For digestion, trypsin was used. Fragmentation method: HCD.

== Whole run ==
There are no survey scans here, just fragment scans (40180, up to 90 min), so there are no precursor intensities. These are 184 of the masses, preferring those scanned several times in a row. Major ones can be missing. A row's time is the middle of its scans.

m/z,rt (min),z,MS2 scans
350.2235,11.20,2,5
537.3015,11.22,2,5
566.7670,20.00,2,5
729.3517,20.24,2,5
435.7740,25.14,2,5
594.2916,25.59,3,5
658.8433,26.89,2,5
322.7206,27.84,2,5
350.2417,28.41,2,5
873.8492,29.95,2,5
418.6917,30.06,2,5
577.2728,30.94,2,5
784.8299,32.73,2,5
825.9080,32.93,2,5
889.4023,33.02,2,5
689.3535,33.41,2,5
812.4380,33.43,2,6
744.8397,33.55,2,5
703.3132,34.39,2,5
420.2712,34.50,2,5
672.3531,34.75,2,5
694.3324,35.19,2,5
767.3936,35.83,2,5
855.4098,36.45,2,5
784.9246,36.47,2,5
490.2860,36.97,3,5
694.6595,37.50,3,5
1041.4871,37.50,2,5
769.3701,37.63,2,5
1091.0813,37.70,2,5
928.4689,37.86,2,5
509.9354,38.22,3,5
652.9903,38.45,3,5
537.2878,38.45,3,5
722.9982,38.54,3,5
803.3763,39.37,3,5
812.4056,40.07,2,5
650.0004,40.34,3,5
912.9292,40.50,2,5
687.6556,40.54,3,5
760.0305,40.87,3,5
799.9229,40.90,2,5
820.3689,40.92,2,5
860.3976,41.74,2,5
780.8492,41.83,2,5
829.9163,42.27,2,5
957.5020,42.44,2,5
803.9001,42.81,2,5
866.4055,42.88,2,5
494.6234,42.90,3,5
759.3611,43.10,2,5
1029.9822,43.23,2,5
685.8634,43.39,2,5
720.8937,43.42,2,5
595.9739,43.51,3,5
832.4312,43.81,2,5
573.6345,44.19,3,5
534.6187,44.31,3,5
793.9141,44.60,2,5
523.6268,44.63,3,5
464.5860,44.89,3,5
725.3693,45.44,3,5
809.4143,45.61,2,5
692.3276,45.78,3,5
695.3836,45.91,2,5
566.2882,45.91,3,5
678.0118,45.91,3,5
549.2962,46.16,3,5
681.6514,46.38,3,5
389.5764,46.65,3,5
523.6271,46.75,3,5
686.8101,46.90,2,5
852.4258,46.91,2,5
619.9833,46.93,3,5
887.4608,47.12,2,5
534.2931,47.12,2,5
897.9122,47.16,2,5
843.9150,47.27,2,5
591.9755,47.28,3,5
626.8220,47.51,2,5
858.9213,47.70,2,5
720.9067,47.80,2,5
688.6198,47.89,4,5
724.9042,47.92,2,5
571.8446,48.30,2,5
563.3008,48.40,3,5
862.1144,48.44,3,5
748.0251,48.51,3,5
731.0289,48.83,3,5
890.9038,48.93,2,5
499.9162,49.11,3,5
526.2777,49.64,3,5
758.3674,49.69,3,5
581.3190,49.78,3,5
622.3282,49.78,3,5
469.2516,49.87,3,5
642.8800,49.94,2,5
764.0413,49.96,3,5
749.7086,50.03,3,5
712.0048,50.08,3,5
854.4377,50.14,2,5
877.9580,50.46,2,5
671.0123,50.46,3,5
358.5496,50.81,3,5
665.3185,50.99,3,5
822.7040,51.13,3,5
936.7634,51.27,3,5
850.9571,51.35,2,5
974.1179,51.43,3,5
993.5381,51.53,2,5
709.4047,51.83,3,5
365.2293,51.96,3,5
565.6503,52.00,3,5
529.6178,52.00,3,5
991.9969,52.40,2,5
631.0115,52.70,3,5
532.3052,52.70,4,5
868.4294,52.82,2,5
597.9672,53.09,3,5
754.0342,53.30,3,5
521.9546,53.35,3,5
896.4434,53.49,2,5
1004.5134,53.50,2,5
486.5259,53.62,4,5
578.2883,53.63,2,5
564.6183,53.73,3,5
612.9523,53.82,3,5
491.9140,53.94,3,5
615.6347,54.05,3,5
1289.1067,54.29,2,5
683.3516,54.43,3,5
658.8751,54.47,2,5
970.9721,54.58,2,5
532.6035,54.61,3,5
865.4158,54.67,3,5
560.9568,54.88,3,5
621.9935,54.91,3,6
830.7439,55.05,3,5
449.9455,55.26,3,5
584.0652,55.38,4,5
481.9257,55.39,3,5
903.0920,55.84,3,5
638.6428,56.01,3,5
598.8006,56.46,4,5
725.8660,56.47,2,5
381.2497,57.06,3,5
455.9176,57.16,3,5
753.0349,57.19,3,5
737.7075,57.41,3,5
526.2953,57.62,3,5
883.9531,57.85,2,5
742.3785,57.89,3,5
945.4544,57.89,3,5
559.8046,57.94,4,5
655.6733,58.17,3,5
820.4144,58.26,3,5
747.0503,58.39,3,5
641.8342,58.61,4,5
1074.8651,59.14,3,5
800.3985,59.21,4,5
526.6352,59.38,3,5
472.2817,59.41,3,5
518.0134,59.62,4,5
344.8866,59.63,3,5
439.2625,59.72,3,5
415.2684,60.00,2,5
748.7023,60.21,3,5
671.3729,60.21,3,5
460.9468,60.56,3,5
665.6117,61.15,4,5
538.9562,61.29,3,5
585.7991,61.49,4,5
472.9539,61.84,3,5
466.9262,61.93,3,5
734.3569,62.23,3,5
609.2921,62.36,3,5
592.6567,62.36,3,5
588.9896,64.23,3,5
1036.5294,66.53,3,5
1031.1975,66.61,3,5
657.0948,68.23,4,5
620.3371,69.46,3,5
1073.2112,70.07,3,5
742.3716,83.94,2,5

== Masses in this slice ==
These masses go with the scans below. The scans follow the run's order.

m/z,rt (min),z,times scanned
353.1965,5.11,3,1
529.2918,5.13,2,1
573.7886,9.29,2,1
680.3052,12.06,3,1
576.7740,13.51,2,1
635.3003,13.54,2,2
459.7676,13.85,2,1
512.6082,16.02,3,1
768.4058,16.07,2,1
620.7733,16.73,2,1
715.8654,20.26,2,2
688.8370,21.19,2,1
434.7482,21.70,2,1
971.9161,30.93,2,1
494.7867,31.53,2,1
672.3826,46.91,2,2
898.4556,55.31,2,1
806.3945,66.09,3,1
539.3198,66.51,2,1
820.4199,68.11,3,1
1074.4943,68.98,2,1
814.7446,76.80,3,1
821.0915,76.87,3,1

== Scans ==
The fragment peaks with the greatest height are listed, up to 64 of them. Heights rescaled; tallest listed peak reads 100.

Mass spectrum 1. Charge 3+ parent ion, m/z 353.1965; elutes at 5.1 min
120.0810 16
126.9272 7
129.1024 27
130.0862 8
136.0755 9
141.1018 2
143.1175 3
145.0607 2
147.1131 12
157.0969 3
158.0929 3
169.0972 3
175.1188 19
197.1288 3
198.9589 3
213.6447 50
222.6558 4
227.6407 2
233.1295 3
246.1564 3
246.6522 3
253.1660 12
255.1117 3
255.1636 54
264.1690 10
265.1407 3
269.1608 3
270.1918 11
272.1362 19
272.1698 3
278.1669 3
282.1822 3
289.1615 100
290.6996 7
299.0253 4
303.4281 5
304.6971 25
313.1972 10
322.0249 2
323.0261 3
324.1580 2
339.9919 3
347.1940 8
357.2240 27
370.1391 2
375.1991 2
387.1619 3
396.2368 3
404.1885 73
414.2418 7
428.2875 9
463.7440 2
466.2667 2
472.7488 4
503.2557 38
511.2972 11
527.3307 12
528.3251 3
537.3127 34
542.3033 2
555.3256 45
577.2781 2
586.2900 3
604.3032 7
ID: IRSPTVDNR
Confidence in the match: 99%
Fragment matches:
- y1, 175.1188
- y2, 289.1615
- y3, 404.1885
- y4, 503.2557
- y5, 604.3032
- y8(2+), 472.7488
- b2, 270.1918
- b3, 357.2240
- b4(2+), 227.6407
- b5, 555.3256
- b5(2+), 278.1669
- y1-17, 158.0929
- y2-17, 272.1362
- y3-17, 387.1619
- y5-18, 586.2900
- y8-18(2+), 463.7440
- b2-17, 253.1660
- b5-18, 537.3127
- b5-18(2+), 269.1608
- a5, 527.3307
- precursor-18(3+), 347.1940

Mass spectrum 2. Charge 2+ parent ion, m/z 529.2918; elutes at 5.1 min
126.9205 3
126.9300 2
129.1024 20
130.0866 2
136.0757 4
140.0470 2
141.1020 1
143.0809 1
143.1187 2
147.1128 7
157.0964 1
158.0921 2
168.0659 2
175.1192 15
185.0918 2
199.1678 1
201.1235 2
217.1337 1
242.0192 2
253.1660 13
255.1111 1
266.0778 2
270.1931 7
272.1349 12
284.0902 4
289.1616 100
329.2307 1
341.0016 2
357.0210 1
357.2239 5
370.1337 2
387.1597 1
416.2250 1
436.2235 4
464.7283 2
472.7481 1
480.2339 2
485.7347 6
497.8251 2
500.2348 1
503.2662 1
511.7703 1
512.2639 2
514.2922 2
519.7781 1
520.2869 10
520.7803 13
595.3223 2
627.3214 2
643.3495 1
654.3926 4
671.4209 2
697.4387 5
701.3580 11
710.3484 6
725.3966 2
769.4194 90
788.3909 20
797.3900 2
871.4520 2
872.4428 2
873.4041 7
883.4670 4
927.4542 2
Same neutral mass as scan 1, in a different charge state and at about the same time. Shared peaks include that scan's b2, b3, y1, y2 and y8(2+).
ID: IRSPTVDNR
Confidence in the match: 99%
Fragment matches:
- y1, 175.1192
- y2, 289.1616
- y6, 701.3580
- y7, 788.3909
- y8(2+), 472.7481
- b2, 270.1931
- b3, 357.2239
- b6, 654.3926
- b7, 769.4194
- b8, 883.4670
- y1-17, 158.0921
- y2-17, 272.1349
- y3-17, 387.1597
- y8-17, 927.4542
- b2-17, 253.1660
- a3, 329.2307
- precursor-18(2+), 520.2869
- precursor-17(2+), 520.7803
- int SP-28, 157.0964
- int SP, 185.0918
- int TV, 201.1235

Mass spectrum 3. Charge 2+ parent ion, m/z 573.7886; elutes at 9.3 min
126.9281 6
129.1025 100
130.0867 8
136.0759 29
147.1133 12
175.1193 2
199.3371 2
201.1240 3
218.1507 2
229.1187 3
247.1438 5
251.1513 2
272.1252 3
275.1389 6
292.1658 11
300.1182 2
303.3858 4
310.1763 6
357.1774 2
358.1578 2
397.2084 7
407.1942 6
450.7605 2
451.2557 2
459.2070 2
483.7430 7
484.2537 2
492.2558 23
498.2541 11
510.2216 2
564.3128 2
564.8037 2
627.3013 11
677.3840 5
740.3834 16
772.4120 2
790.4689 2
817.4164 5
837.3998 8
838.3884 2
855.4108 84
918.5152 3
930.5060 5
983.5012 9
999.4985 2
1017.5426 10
ID: YKDLETSYK
Confidence in the match: 99%
Fragment matches:
- y1, 147.1133
- y2, 310.1763
- y3, 397.2084
- y4, 498.2541
- y5, 627.3013
- y6, 740.3834
- y7, 855.4108
- y8, 983.5012
- y8(2+), 492.2558
- b2, 292.1658
- b3, 407.1942
- b7, 837.3998
- y1-18, 129.1025
- y1-17, 130.0867
- y7-17, 838.3884
- y8-17(2+), 483.7430
- b2-17, 275.1389
- int DL-28, 201.1240
- int DL, 229.1187
- int DLET, 459.2070
- imm. Y, 136.0759

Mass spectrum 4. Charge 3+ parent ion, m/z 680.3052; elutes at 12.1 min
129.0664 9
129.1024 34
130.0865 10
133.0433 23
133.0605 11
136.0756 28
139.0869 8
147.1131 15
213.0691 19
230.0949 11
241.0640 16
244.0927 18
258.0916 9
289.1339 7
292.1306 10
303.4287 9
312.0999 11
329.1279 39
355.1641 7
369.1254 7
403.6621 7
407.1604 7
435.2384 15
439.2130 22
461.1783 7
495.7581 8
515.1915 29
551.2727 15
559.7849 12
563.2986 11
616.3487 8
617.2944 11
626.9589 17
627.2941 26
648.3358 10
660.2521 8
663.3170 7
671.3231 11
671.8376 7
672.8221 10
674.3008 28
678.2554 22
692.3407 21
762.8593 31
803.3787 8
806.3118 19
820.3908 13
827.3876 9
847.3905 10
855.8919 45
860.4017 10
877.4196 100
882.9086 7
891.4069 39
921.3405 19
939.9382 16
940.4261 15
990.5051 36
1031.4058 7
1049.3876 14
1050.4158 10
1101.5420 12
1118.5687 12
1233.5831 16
ID: C(cam)PAGEYQDQLGQEQC(cam)KK
Confidence in the match: 99%
Fragment matches:
- y1, 147.1131
- y3, 435.2384
- y4, 563.2986
- y5, 692.3407
- y6, 820.3908
- y7, 877.4196
- y7(2+), 439.2130
- y8, 990.5051
- y8(2+), 495.7581
- y9, 1118.5687
- y9(2+), 559.7849
- y10, 1233.5831
- y10(2+), 617.2944
- y12(2+), 762.8593
- y13(2+), 827.3876
- y14(2+), 855.8919
- y15(2+), 891.4069
- y16(2+), 939.9382
- y16(3+), 626.9589
- b2, 258.0916
- b3, 329.1279
- b5, 515.1915
- b6, 678.2554
- b7, 806.3118
- b8, 921.3405
- b9, 1049.3876
- y1-18, 129.1024
- y1-17, 130.0865
- y6-17, 803.3787
- y7-17, 860.4017
- y9-17, 1101.5420
- y9-17(2+), 551.2727
- y11-17(2+), 672.8221
- y15-17(2+), 882.9086
- b6-18, 660.2521
- a1, 133.0433
- a2, 230.0949
- precursor-18(3+), 674.3008
- int AG, 129.0664
- int QD, 244.0927
- int C(cam)K, 289.1339
- int YQ, 292.1306
- int PAGE, 355.1641
- imm. Y, 136.0756
- y16(3+) isotope, 627.2941

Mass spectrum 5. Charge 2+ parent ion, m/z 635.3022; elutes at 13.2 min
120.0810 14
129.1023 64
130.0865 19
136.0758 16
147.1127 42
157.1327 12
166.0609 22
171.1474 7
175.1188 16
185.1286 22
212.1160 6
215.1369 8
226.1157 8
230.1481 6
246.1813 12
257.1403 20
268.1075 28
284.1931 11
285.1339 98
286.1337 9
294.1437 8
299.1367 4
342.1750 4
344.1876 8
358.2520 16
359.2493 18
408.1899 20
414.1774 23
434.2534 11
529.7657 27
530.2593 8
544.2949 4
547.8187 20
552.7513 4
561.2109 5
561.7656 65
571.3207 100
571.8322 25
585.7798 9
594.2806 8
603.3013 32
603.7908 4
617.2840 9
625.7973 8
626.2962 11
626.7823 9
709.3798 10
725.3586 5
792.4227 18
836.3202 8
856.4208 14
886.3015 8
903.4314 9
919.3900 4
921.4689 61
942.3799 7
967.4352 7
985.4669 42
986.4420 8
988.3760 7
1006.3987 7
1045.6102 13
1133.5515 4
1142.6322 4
ID: FHEM(ox)FQSTVK
Confidence in the match: 99%
Fragment matches:
- y1, 147.1127
- y2, 246.1813
- y6, 709.3798
- y7, 856.4208
- y8, 985.4669
- y9(2+), 561.7656
- b2, 285.1339
- b3, 414.1774
- b4, 561.2109
- y1-18, 129.1023
- y1-17, 130.0865
- y7-64, 792.4227
- y8-64, 921.4689
- y9-64(2+), 529.7657
- b8-18, 1006.3987
- a2, 257.1403
- precursor-64(2+), 603.3013
- precursor-18(2+), 626.2962
- precursor-17(2+), 626.7823
- imm. F, 120.0810

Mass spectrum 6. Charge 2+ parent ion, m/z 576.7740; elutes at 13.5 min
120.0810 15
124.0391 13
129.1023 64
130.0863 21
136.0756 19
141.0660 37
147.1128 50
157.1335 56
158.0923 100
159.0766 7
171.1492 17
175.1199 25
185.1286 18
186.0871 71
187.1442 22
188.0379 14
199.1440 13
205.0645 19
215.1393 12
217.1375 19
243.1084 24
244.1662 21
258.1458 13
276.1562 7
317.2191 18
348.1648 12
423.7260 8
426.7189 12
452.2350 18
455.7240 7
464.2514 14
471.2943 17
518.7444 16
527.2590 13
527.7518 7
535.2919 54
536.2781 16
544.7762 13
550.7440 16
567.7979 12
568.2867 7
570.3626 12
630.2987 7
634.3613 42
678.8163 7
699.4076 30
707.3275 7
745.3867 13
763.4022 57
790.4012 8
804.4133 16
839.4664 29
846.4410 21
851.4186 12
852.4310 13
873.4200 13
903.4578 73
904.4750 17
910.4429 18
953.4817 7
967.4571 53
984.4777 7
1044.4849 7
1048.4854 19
ID: NAGM(ox)EVAM(ox)GLK
Confidence in the match: 99%
Fragment matches:
- y1, 147.1128
- y3, 317.2191
- y4, 464.2514
- y5, 535.2919
- y6, 634.3613
- y7, 763.4022
- y8, 910.4429
- y8(2+), 455.7240
- y9, 967.4571
- b2, 186.0871
- b3, 243.1084
- y1-18, 129.1023
- y1-17, 130.0863
- y5-64, 471.2943
- y6-64, 570.3626
- y7-64, 699.4076
- y7-18, 745.3867
- y8-64, 846.4410
- y8-64(2+), 423.7260
- y9-64, 903.4578
- a2, 158.0923
- precursor-64(2+), 544.7762

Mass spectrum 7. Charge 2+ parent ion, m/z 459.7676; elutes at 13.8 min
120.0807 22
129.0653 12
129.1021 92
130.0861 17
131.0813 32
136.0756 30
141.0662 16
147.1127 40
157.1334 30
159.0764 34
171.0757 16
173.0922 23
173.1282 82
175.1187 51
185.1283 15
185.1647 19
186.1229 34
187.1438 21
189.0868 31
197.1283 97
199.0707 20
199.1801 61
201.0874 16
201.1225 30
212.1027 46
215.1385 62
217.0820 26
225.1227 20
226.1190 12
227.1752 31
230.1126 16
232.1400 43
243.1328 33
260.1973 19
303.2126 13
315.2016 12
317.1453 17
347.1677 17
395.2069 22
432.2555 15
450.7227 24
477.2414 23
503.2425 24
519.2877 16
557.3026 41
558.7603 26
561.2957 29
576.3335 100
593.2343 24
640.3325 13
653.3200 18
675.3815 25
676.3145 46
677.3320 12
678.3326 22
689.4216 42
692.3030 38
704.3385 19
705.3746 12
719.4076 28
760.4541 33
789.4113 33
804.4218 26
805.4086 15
ID: ASAISSAAIK
Confidence in the match: 99%
Fragment matches:
- y1, 147.1127
- y2, 260.1973
- y6, 576.3335
- y7, 689.4216
- y8, 760.4541
- b2, 159.0764
- b3, 230.1126
- y1-18, 129.1021
- y1-17, 130.0861
- b2-18, 141.0662
- b3-18, 212.1027
- a2, 131.0813
- int SSAA, 317.1453

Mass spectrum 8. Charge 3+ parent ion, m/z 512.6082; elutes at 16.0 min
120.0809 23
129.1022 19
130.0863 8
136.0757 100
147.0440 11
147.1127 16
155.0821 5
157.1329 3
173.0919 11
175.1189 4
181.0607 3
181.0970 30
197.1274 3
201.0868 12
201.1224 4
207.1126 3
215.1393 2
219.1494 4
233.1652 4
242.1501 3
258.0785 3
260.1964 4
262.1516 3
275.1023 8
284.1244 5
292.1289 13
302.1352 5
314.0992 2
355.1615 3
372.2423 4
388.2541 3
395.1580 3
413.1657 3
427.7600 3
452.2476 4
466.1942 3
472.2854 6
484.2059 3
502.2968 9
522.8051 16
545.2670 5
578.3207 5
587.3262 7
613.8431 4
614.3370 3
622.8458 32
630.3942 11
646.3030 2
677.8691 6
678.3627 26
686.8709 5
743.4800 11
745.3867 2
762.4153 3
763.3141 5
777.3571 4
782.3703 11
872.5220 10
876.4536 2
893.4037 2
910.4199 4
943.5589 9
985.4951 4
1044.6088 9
ID: YQAETAELKNQIK
Confidence in the match: 99%
Fragment matches:
- y1, 147.1127
- y2, 260.1964
- y3, 388.2541
- y4, 502.2968
- y5, 630.3942
- y6, 743.4800
- y6(2+), 372.2423
- y7, 872.5220
- y8, 943.5589
- y8(2+), 472.2854
- y9, 1044.6088
- y9(2+), 522.8051
- y10(2+), 587.3262
- y11(2+), 622.8458
- y12(2+), 686.8709
- b2, 292.1289
- y1-18, 129.1022
- y1-17, 130.0863
- y7-18(2+), 427.7600
- y10-18(2+), 578.3207
- y11-18(2+), 613.8431
- y11-17(2+), 614.3370
- y12-18(2+), 677.8691
- y12-17(2+), 678.3627
- b2-17, 275.1023
- int TA-18, 155.0821
- int TA, 173.0919
- int AE, 201.0868
- int QI, 242.1501
- int AET-18, 284.1244
- int AET, 302.1352
- imm. Y, 136.0757

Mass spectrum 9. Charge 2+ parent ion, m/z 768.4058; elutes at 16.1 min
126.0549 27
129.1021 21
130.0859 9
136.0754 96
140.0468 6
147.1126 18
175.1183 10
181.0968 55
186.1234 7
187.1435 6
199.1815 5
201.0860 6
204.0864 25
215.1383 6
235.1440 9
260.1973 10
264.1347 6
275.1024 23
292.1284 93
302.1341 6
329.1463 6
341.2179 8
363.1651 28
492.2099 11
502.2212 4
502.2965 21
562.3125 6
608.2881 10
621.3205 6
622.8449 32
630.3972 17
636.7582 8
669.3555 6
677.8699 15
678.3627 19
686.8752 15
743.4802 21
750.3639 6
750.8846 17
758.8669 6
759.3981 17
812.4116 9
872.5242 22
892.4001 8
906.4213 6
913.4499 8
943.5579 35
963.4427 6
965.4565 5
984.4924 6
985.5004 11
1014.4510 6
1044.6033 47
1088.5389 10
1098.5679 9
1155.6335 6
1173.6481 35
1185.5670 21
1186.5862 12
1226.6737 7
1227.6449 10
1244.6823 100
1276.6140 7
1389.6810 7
The same neutral mass as scan 8, at another charge and at about the same time. The peaks in common include that scan's y4, y5, y6, y7, y8, y9, y11(2+) and y12(2+).
ID: YQAETAELKNQIK
Confidence in the match: 99%
Fragment matches:
- y1, 147.1126
- y2, 260.1973
- y4, 502.2965
- y5, 630.3972
- y6, 743.4802
- y7, 872.5242
- y8, 943.5579
- y9, 1044.6033
- y10, 1173.6481
- y11, 1244.6823
- y11(2+), 622.8449
- y12(2+), 686.8752
- b2, 292.1284
- b3, 363.1651
- b4, 492.2099
- b8, 906.4213
- b11, 1276.6140
- y1-18, 129.1021
- y1-17, 130.0859
- y10-18, 1155.6335
- y11-18, 1226.6737
- y11-17, 1227.6449
- y12-18(2+), 677.8699
- y12-17(2+), 678.3627
- b2-17, 275.1024
- a2, 264.1347
- precursor-18(2+), 759.3981
- int AE, 201.0860
- int AET, 302.1341
- int QAE, 329.1463
- imm. Y, 136.0754

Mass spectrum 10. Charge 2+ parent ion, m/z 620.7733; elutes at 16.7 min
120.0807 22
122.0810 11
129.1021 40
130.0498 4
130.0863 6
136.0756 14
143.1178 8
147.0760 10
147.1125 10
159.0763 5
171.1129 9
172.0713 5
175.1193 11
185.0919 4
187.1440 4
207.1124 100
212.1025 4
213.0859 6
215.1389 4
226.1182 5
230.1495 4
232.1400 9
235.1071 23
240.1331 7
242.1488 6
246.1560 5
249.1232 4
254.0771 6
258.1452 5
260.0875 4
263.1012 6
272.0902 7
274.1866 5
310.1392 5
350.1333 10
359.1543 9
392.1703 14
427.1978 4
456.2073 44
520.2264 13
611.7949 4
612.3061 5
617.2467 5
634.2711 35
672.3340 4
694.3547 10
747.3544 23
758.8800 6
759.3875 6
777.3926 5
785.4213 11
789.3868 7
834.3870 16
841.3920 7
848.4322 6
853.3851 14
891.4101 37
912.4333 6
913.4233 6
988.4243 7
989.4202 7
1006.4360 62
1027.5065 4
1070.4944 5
ID: SFDGSLNQC(cam)GR
Confidence in the match: 99%
Fragment matches:
- y1, 175.1193
- y2, 232.1400
- y3, 392.1703
- y4, 520.2264
- y5, 634.2711
- y6, 747.3544
- y7, 834.3870
- y8, 891.4101
- y9, 1006.4360
- b2, 235.1071
- b3, 350.1333
- y5-17, 617.2467
- y9-18, 988.4243
- a2, 207.1124
- int GSL-18, 240.1331
- int GSL, 258.1452
- int DGS, 260.0875
- int FD, 263.1012
- imm. F, 120.0807
- y9-18 isotope, 989.4202

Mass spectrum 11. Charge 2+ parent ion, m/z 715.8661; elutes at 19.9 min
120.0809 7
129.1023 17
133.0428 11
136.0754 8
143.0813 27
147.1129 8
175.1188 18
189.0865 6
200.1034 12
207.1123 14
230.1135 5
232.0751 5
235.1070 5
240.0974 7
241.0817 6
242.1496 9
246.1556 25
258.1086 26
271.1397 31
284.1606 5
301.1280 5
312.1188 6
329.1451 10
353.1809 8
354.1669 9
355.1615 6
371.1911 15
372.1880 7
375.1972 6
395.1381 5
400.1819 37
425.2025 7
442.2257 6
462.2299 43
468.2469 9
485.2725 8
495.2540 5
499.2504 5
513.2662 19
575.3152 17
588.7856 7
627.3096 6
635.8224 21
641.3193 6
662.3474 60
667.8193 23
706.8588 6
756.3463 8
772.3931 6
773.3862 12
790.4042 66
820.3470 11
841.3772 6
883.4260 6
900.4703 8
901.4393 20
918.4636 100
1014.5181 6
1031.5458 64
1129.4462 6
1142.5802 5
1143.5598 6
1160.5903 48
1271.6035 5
ID: AAGAEIRSGETNVR
Confidence in the match: 40%
Fragment matches:
- y1, 175.1188
- y10, 1160.5903
- b2, 143.0813
- b3, 200.1034
- b4, 271.1397
- b5, 400.1819
- b6, 513.2662
- y8-18, 900.4703
- y8-17, 901.4393
- y10-18, 1142.5802
- y12-18(2+), 635.8224
- b6-18, 495.2540
- a5, 372.1880
- a6, 485.2725
- precursor-18(2+), 706.8588
- int GAE-18, 240.0974
- int GAE, 258.1086
- int AGAE, 329.1451
- int GAEI, 371.1911

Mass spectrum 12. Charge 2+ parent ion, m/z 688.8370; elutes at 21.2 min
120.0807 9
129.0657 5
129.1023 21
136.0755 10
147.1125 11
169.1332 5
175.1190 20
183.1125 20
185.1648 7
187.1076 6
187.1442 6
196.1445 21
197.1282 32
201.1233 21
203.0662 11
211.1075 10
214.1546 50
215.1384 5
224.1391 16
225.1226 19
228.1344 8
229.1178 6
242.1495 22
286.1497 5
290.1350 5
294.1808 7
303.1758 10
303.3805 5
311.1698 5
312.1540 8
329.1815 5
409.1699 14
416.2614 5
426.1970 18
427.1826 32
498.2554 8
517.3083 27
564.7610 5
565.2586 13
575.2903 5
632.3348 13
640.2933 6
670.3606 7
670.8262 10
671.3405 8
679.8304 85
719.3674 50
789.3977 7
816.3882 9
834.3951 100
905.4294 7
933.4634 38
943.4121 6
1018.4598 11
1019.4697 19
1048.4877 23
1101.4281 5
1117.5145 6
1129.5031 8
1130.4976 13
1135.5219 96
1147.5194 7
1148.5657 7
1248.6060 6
ID: QLSDVDSDTIQR
Confidence in the match: 99%
Fragment matches:
- y1, 175.1190
- y2, 303.1758
- y3, 416.2614
- y4, 517.3083
- y5, 632.3348
- y6, 719.3674
- y7, 834.3951
- y8, 933.4634
- y9, 1048.4877
- y10, 1135.5219
- y11, 1248.6060
- b2, 242.1495
- b3, 329.1815
- y2-17, 286.1497
- y7-18, 816.3882
- y10-18, 1117.5145
- b2-18, 224.1391
- b2-17, 225.1226
- b3-18, 311.1698
- b3-17, 312.1540
- b4-18, 426.1970
- b4-17, 427.1826
- b6-18, 640.2933
- a2, 214.1546
- precursor-18(2+), 679.8304
- int LS-18, 183.1125
- int TI-28, 187.1442
- int TI-18, 197.1282
- int LS, 201.1233
- int SD, 203.0662
- int TI, 215.1384

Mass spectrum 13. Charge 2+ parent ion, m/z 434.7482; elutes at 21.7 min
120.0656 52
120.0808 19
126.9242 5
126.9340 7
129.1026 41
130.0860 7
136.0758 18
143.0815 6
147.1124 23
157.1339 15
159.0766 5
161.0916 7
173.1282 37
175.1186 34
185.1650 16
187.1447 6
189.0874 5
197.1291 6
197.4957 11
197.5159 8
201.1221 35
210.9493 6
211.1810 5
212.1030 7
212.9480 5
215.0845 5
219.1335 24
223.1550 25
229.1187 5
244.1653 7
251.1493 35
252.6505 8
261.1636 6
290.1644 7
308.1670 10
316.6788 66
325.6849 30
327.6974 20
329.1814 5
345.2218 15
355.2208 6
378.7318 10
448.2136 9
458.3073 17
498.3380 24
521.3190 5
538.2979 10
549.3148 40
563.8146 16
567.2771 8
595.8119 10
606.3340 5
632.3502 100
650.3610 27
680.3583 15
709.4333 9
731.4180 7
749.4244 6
ID: HIGQITVT
Confidence in the match: 98%
Fragment matches:
- y1, 120.0656
- y2, 219.1335
- y7, 731.4180
- b2, 251.1493
- b3, 308.1670
- b5, 549.3148
- b6, 650.3610
- b6(2+), 325.6849
- b7, 749.4244
- y2-18, 201.1221
- b3-18, 290.1644
- b6-18, 632.3502
- b6-18(2+), 316.6788
- a2, 223.1550
- a5, 521.3190

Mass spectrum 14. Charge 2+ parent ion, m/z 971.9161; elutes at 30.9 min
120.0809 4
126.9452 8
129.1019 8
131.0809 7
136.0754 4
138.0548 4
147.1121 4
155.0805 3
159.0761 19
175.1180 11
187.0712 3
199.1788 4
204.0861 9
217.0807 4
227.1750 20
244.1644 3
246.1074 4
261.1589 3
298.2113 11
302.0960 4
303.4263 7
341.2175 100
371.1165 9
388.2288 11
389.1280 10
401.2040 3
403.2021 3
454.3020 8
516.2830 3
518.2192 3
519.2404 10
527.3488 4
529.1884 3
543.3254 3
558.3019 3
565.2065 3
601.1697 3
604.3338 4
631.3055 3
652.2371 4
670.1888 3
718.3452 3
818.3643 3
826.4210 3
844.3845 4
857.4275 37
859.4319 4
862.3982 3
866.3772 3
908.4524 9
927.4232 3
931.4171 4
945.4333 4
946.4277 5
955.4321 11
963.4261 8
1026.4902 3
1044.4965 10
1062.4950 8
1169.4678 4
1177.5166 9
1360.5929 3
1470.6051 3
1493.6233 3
ID: ILAAM(ox)DSGSTVDNSN(deam)GESAS
Confidence in the match: 98%
Fragment matches:
- y6, 565.2065
- y7, 652.2371
- b2, 227.1750
- b3, 298.2113
- b5, 516.2830
- b6, 631.3055
- b7, 718.3452
- b9, 862.3982
- b10, 963.4261
- b11, 1062.4950
- b12, 1177.5166
- b15, 1493.6233
- y2-18, 159.0761
- y3-18, 246.1074
- b9-18, 844.3845
- b10-18, 945.4333
- b11-18, 1044.4965
- b14-18, 1360.5929
- a2, 199.1788
- int N(deam)GE, 302.0960
- int SN(deam)GE, 389.1280

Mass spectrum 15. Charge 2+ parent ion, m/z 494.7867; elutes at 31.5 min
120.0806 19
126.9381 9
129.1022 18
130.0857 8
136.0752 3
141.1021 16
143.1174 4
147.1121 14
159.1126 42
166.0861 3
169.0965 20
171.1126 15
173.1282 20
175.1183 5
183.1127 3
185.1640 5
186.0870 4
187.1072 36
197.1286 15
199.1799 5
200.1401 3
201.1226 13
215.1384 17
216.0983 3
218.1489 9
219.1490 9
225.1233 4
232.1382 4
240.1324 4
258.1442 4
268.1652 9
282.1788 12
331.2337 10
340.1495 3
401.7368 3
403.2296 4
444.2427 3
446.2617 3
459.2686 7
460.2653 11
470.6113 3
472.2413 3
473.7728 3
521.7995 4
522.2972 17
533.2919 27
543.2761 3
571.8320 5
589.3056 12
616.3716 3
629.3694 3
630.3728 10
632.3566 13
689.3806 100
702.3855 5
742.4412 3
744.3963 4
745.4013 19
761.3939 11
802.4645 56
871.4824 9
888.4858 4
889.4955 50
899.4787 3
ID: VSLGVSDLAK
Confidence in the match: 99%
Fragment matches:
- y1, 147.1121
- y2, 218.1489
- y3, 331.2337
- y4, 446.2617
- y5, 533.2919
- y6, 632.3566
- y7, 689.3806
- y8, 802.4645
- y8(2+), 401.7368
- y9, 889.4955
- b2, 187.1072
- y1-18, 129.1022
- y1-17, 130.0857
- y2-18, 200.1401
- y2-17, 201.1226
- y5-18(2+), 258.1442
- y9-18, 871.4824
- b2-18, 169.0965
- b3-18, 282.1788
- a2, 159.1126
- int LG-28, 143.1174
- int LG, 171.1126

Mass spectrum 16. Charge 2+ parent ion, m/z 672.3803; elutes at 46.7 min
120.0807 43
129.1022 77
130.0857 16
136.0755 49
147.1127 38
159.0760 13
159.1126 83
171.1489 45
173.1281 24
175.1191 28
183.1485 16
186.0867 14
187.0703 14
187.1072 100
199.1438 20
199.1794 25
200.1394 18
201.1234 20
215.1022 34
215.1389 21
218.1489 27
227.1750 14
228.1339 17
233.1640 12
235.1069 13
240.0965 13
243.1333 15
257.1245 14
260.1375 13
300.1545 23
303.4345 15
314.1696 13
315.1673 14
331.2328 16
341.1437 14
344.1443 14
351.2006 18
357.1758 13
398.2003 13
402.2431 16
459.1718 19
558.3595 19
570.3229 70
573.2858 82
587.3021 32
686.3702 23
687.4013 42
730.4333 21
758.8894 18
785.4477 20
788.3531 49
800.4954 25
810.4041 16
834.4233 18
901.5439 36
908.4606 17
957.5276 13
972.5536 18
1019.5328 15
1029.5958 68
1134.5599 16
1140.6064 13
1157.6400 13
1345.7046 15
ID: SVQGATLENILAK
Confidence in the match: 99%
Fragment matches:
- y1, 147.1127
- y2, 218.1489
- y3, 331.2328
- y5, 558.3595
- y6, 687.4013
- y7, 800.4954
- y8, 901.5439
- y9, 972.5536
- y10, 1029.5958
- y11, 1157.6400
- b2, 187.1072
- b3, 315.1673
- y1-18, 129.1022
- y1-17, 130.0857
- y2-18, 200.1394
- y2-17, 201.1234
- y11-17, 1140.6064
- y11-18(2+), 570.3229
- a2, 159.1126
- int QGA, 257.1245
- int LEN, 357.1758

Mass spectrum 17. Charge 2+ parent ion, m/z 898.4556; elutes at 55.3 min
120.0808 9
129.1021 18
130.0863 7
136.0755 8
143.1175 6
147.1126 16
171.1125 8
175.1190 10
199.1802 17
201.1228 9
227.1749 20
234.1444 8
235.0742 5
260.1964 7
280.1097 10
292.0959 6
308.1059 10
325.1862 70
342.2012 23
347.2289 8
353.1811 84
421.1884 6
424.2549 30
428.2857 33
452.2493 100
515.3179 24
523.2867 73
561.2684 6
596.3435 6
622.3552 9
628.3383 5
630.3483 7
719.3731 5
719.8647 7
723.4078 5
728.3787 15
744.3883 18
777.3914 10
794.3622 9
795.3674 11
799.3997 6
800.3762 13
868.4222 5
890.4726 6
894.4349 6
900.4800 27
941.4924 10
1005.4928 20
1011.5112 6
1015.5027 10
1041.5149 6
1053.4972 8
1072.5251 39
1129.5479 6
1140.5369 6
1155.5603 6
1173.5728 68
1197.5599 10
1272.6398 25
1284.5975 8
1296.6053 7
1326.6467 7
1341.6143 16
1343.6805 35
ID: ILDLGSGSGQDC(cam)FVLSK
Confidence in the match: 90%
Fragment matches:
- y1, 147.1126
- y2, 234.1444
- y3, 347.2289
- y7, 868.4222
- y9, 1053.4972
- y10, 1140.5369
- y11, 1197.5599
- y12, 1284.5975
- y13, 1341.6143
- b2, 227.1749
- b3, 342.2012
- y1-18, 129.1021
- y1-17, 130.0863
- y4-18, 428.2857
- a2, 199.1802
- imm. F, 120.0808

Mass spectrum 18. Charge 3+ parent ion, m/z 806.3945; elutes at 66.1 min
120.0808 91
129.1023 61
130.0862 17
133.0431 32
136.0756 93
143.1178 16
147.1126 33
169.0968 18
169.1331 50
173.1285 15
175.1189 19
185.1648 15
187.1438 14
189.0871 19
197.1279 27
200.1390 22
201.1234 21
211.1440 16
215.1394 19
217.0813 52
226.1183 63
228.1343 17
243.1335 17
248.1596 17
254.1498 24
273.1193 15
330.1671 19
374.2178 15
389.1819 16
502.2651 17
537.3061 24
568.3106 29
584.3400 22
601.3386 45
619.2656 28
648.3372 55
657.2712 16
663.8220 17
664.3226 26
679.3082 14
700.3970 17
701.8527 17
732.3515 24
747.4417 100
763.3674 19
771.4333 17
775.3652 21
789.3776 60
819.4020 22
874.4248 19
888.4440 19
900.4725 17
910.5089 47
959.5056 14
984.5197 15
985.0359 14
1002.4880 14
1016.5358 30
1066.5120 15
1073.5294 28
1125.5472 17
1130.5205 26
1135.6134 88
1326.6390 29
ID: SELSEELANFC(cam)PQYPIYQVK picked at isotope +2
Confidence in the match: 90%
Fragment matches:
- y1, 147.1126
- y4, 537.3061
- y6, 747.4417
- y6(2+), 374.2178
- y7, 910.5089
- y9, 1135.6134
- y9(2+), 568.3106
- y10(2+), 648.3372
- b2, 217.0813
- b3, 330.1671
- y1-18, 129.1023
- y1-17, 130.0862
- b6-18, 657.2712
- a2, 189.0871
- int PQY, 389.1819
- int QYPI, 502.2651
- int PIYQV, 601.3386
- imm. F, 120.0808
- imm. C(cam), 133.0431
- imm. Y, 136.0756

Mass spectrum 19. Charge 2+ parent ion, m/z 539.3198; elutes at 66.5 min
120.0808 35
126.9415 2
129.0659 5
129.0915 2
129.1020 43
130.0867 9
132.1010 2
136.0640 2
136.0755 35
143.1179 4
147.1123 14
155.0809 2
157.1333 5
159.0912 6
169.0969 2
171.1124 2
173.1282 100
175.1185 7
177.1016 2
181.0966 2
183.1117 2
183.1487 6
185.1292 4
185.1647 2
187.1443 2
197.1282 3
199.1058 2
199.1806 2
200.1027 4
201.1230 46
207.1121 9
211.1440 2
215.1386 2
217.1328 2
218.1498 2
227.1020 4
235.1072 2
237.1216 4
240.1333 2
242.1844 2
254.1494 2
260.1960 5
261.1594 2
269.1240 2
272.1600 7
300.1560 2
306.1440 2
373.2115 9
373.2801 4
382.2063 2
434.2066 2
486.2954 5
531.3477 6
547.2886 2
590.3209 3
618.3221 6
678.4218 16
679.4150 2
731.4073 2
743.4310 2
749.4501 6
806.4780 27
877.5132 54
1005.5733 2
ID: SLAGAFSALLK
Confidence in the match: 99%
Fragment matches:
- y1, 147.1123
- y2, 260.1960
- y3, 373.2801
- y5, 531.3477
- y6, 678.4218
- y7, 749.4501
- y8, 806.4780
- y9, 877.5132
- b2, 201.1230
- b3, 272.1600
- b6, 547.2886
- y1-18, 129.1020
- y1-17, 130.0867
- y2-18, 242.1844
- b2-18, 183.1117
- b3-18, 254.1494
- b5-18, 382.2063
- a2, 173.1282
- int AG, 129.0659
- int LA-28, 157.1333
- int LA, 185.1292
- int AGA, 200.1027
- int FS-28, 207.1121
- int FS, 235.1072
- int AFS, 306.1440
- imm. F, 120.0808

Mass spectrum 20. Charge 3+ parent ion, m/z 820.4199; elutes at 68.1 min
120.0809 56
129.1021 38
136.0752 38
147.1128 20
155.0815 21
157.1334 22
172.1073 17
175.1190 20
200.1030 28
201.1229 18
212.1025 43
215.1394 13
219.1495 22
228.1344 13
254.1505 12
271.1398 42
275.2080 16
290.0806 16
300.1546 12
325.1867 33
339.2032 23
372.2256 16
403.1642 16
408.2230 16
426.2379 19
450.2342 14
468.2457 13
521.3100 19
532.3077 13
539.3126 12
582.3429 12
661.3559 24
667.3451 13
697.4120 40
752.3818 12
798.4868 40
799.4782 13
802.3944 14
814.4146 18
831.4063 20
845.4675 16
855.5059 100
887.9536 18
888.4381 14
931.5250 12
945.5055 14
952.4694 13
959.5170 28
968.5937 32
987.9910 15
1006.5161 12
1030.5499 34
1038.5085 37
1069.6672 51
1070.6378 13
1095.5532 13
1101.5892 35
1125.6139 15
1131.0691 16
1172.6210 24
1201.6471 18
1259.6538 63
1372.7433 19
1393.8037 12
ID: QAAITAEIC(cam)EISAAANAIEAADKK
Confidence in the match: 99%
Fragment matches:
- y1, 147.1128
- y2, 275.2080
- y5, 532.3077
- y6, 661.3559
- y8, 845.4675
- y9, 959.5170
- y10, 1030.5499
- y11, 1101.5892
- y12, 1172.6210
- y13, 1259.6538
- y14, 1372.7433
- y16(2+), 831.4063
- y17(2+), 887.9536
- y18(2+), 952.4694
- y19(2+), 987.9910
- y20(2+), 1038.5085
- b2, 200.1030
- b3, 271.1398
- y1-18, 129.1021
- y3-18, 372.2256
- b5-17, 468.2457
- b7-18, 667.3451
- a2, 172.1073
- precursor-18(3+), 814.4146
- int EIC(cam), 403.1642

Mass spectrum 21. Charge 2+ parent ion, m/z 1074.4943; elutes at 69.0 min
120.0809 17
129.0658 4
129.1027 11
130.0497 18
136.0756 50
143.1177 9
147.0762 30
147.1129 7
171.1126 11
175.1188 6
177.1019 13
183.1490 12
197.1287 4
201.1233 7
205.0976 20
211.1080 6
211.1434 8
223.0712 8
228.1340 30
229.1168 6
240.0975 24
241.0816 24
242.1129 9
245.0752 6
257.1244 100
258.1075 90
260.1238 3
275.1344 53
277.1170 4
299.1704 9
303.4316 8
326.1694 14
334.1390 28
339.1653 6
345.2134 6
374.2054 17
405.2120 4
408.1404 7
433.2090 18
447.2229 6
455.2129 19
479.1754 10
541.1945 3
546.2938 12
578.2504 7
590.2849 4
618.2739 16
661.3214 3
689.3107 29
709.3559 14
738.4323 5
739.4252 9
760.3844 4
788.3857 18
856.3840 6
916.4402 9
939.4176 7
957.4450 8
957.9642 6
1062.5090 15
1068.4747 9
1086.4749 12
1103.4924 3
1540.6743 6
ID: not identified

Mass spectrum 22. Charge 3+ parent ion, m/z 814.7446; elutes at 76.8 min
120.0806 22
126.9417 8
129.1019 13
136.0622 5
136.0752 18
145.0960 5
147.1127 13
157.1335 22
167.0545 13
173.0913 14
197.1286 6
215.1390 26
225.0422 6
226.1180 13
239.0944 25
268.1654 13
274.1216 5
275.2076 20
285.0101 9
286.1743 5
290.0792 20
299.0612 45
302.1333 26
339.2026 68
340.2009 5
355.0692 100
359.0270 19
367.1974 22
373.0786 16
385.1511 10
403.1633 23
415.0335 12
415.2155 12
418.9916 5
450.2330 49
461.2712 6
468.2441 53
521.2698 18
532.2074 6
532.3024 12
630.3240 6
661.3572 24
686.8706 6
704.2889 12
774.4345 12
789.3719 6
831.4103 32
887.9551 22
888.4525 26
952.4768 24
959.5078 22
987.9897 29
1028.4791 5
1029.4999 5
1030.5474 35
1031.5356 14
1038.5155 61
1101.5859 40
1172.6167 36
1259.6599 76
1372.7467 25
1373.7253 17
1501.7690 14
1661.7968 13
Against scan 20, the neutral mass is about 17.03 Da lighter. Shared peaks include scan 20's y12, y13, y14, y16(2+), y17(2+), y18(2+), y19(2+) and y20(2+).
ID: (pyro)-QAAITAEIC(cam)EISAAANAIEAADKK
Confidence in the match: 99%
Fragment matches:
- y1, 147.1127
- y2, 275.2076
- y4, 461.2712
- y5, 532.3024
- y6, 661.3572
- y7, 774.4345
- y9, 959.5078
- y10, 1030.5474
- y11, 1101.5859
- y12, 1172.6167
- y13, 1259.6599
- y13(2+), 630.3240
- y14, 1372.7467
- y14(2+), 686.8706
- y15, 1501.7690
- y16, 1661.7968
- y16(2+), 831.4103
- y17(2+), 887.9551
- y18(2+), 952.4768
- y19(2+), 987.9897
- y20(2+), 1038.5155
- b4, 367.1974
- b5, 468.2441
- y1-18, 129.1019
- y20-18(2+), 1029.4999
- b5-18, 450.2330
- b6-18, 521.2698
- a3, 226.1180
- a4, 339.2026
- int TA-28, 145.0960
- int TA, 173.0913
- int IT-18, 197.1286
- int IT, 215.1390
- int AIT-18, 268.1654
- int IC(cam), 274.1216
- int AIT, 286.1743
- int C(cam)E, 290.0792
- int TAE, 302.1333
- int EIC(cam)-18, 385.1511
- int EIC(cam), 403.1633
- int ITAE, 415.2155
- int EIC(cam)E, 532.2074
- y17(2+) isotope, 888.4525

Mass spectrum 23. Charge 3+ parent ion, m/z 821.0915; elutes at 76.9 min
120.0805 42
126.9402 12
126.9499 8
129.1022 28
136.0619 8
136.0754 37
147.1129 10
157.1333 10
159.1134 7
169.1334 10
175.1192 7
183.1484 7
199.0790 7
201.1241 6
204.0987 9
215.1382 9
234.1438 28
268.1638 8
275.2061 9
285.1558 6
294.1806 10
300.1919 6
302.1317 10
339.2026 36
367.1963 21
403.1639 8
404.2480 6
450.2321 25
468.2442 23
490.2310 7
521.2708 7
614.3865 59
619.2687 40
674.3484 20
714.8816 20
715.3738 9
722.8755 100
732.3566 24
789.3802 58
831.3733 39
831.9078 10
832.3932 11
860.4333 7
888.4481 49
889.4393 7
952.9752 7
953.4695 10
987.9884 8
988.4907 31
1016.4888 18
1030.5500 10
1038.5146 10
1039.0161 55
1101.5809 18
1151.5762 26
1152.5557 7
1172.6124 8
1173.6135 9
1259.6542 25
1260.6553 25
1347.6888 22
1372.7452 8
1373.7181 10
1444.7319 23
ID: QAAITAEIC(cam)EISAAANAIEAADKK picked at isotope +2
Confidence in the match: 90%
Fragment matches:
- y1, 147.1129
- y2, 275.2061
- y10, 1030.5500
- y11, 1101.5809
- y12, 1172.6124
- y13, 1259.6542
- y14, 1372.7452
- y19(2+), 987.9884
- y20(2+), 1038.5146
- y1-18, 129.1022
- b4-17, 367.1963
- b5-17, 468.2442
- y19(2+) isotope, 988.4907
- y20(2+) isotope, 1039.0161
- y12 isotope, 1173.6135
- y13 isotope, 1260.6553

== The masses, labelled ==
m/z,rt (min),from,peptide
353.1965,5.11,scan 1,IRSPTVDNR
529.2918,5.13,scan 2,IRSPTVDNR
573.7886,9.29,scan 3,YKDLETSYK
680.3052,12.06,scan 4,C(cam)PAGEYQDQLGQEQC(cam)KK
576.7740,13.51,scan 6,NAGM(ox)EVAM(ox)GLK
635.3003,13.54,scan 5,FHEM(ox)FQSTVK
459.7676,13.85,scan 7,ASAISSAAIK
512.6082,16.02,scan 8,YQAETAELKNQIK
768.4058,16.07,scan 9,YQAETAELKNQIK
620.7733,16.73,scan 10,SFDGSLNQC(cam)GR
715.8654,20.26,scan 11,AAGAEIRSGETNVR (only a guess)
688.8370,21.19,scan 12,QLSDVDSDTIQR
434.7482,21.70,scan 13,HIGQITVT
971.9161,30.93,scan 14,ILAAM(ox)DSGSTVDNSN(deam)GESAS
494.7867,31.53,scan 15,VSLGVSDLAK
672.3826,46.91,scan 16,SVQGATLENILAK
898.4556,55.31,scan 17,ILDLGSGSGQDC(cam)FVLSK
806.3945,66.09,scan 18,SELSEELANFC(cam)PQYPIYQVK picked at isotope +2
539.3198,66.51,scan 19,SLAGAFSALLK
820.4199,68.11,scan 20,QAAITAEIC(cam)EISAAANAIEAADKK
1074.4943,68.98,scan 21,unlabelled
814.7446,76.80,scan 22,(pyro)-QAAITAEIC(cam)EISAAANAIEAADKK
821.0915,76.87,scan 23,QAAITAEIC(cam)EISAAANAIEAADKK picked at isotope +2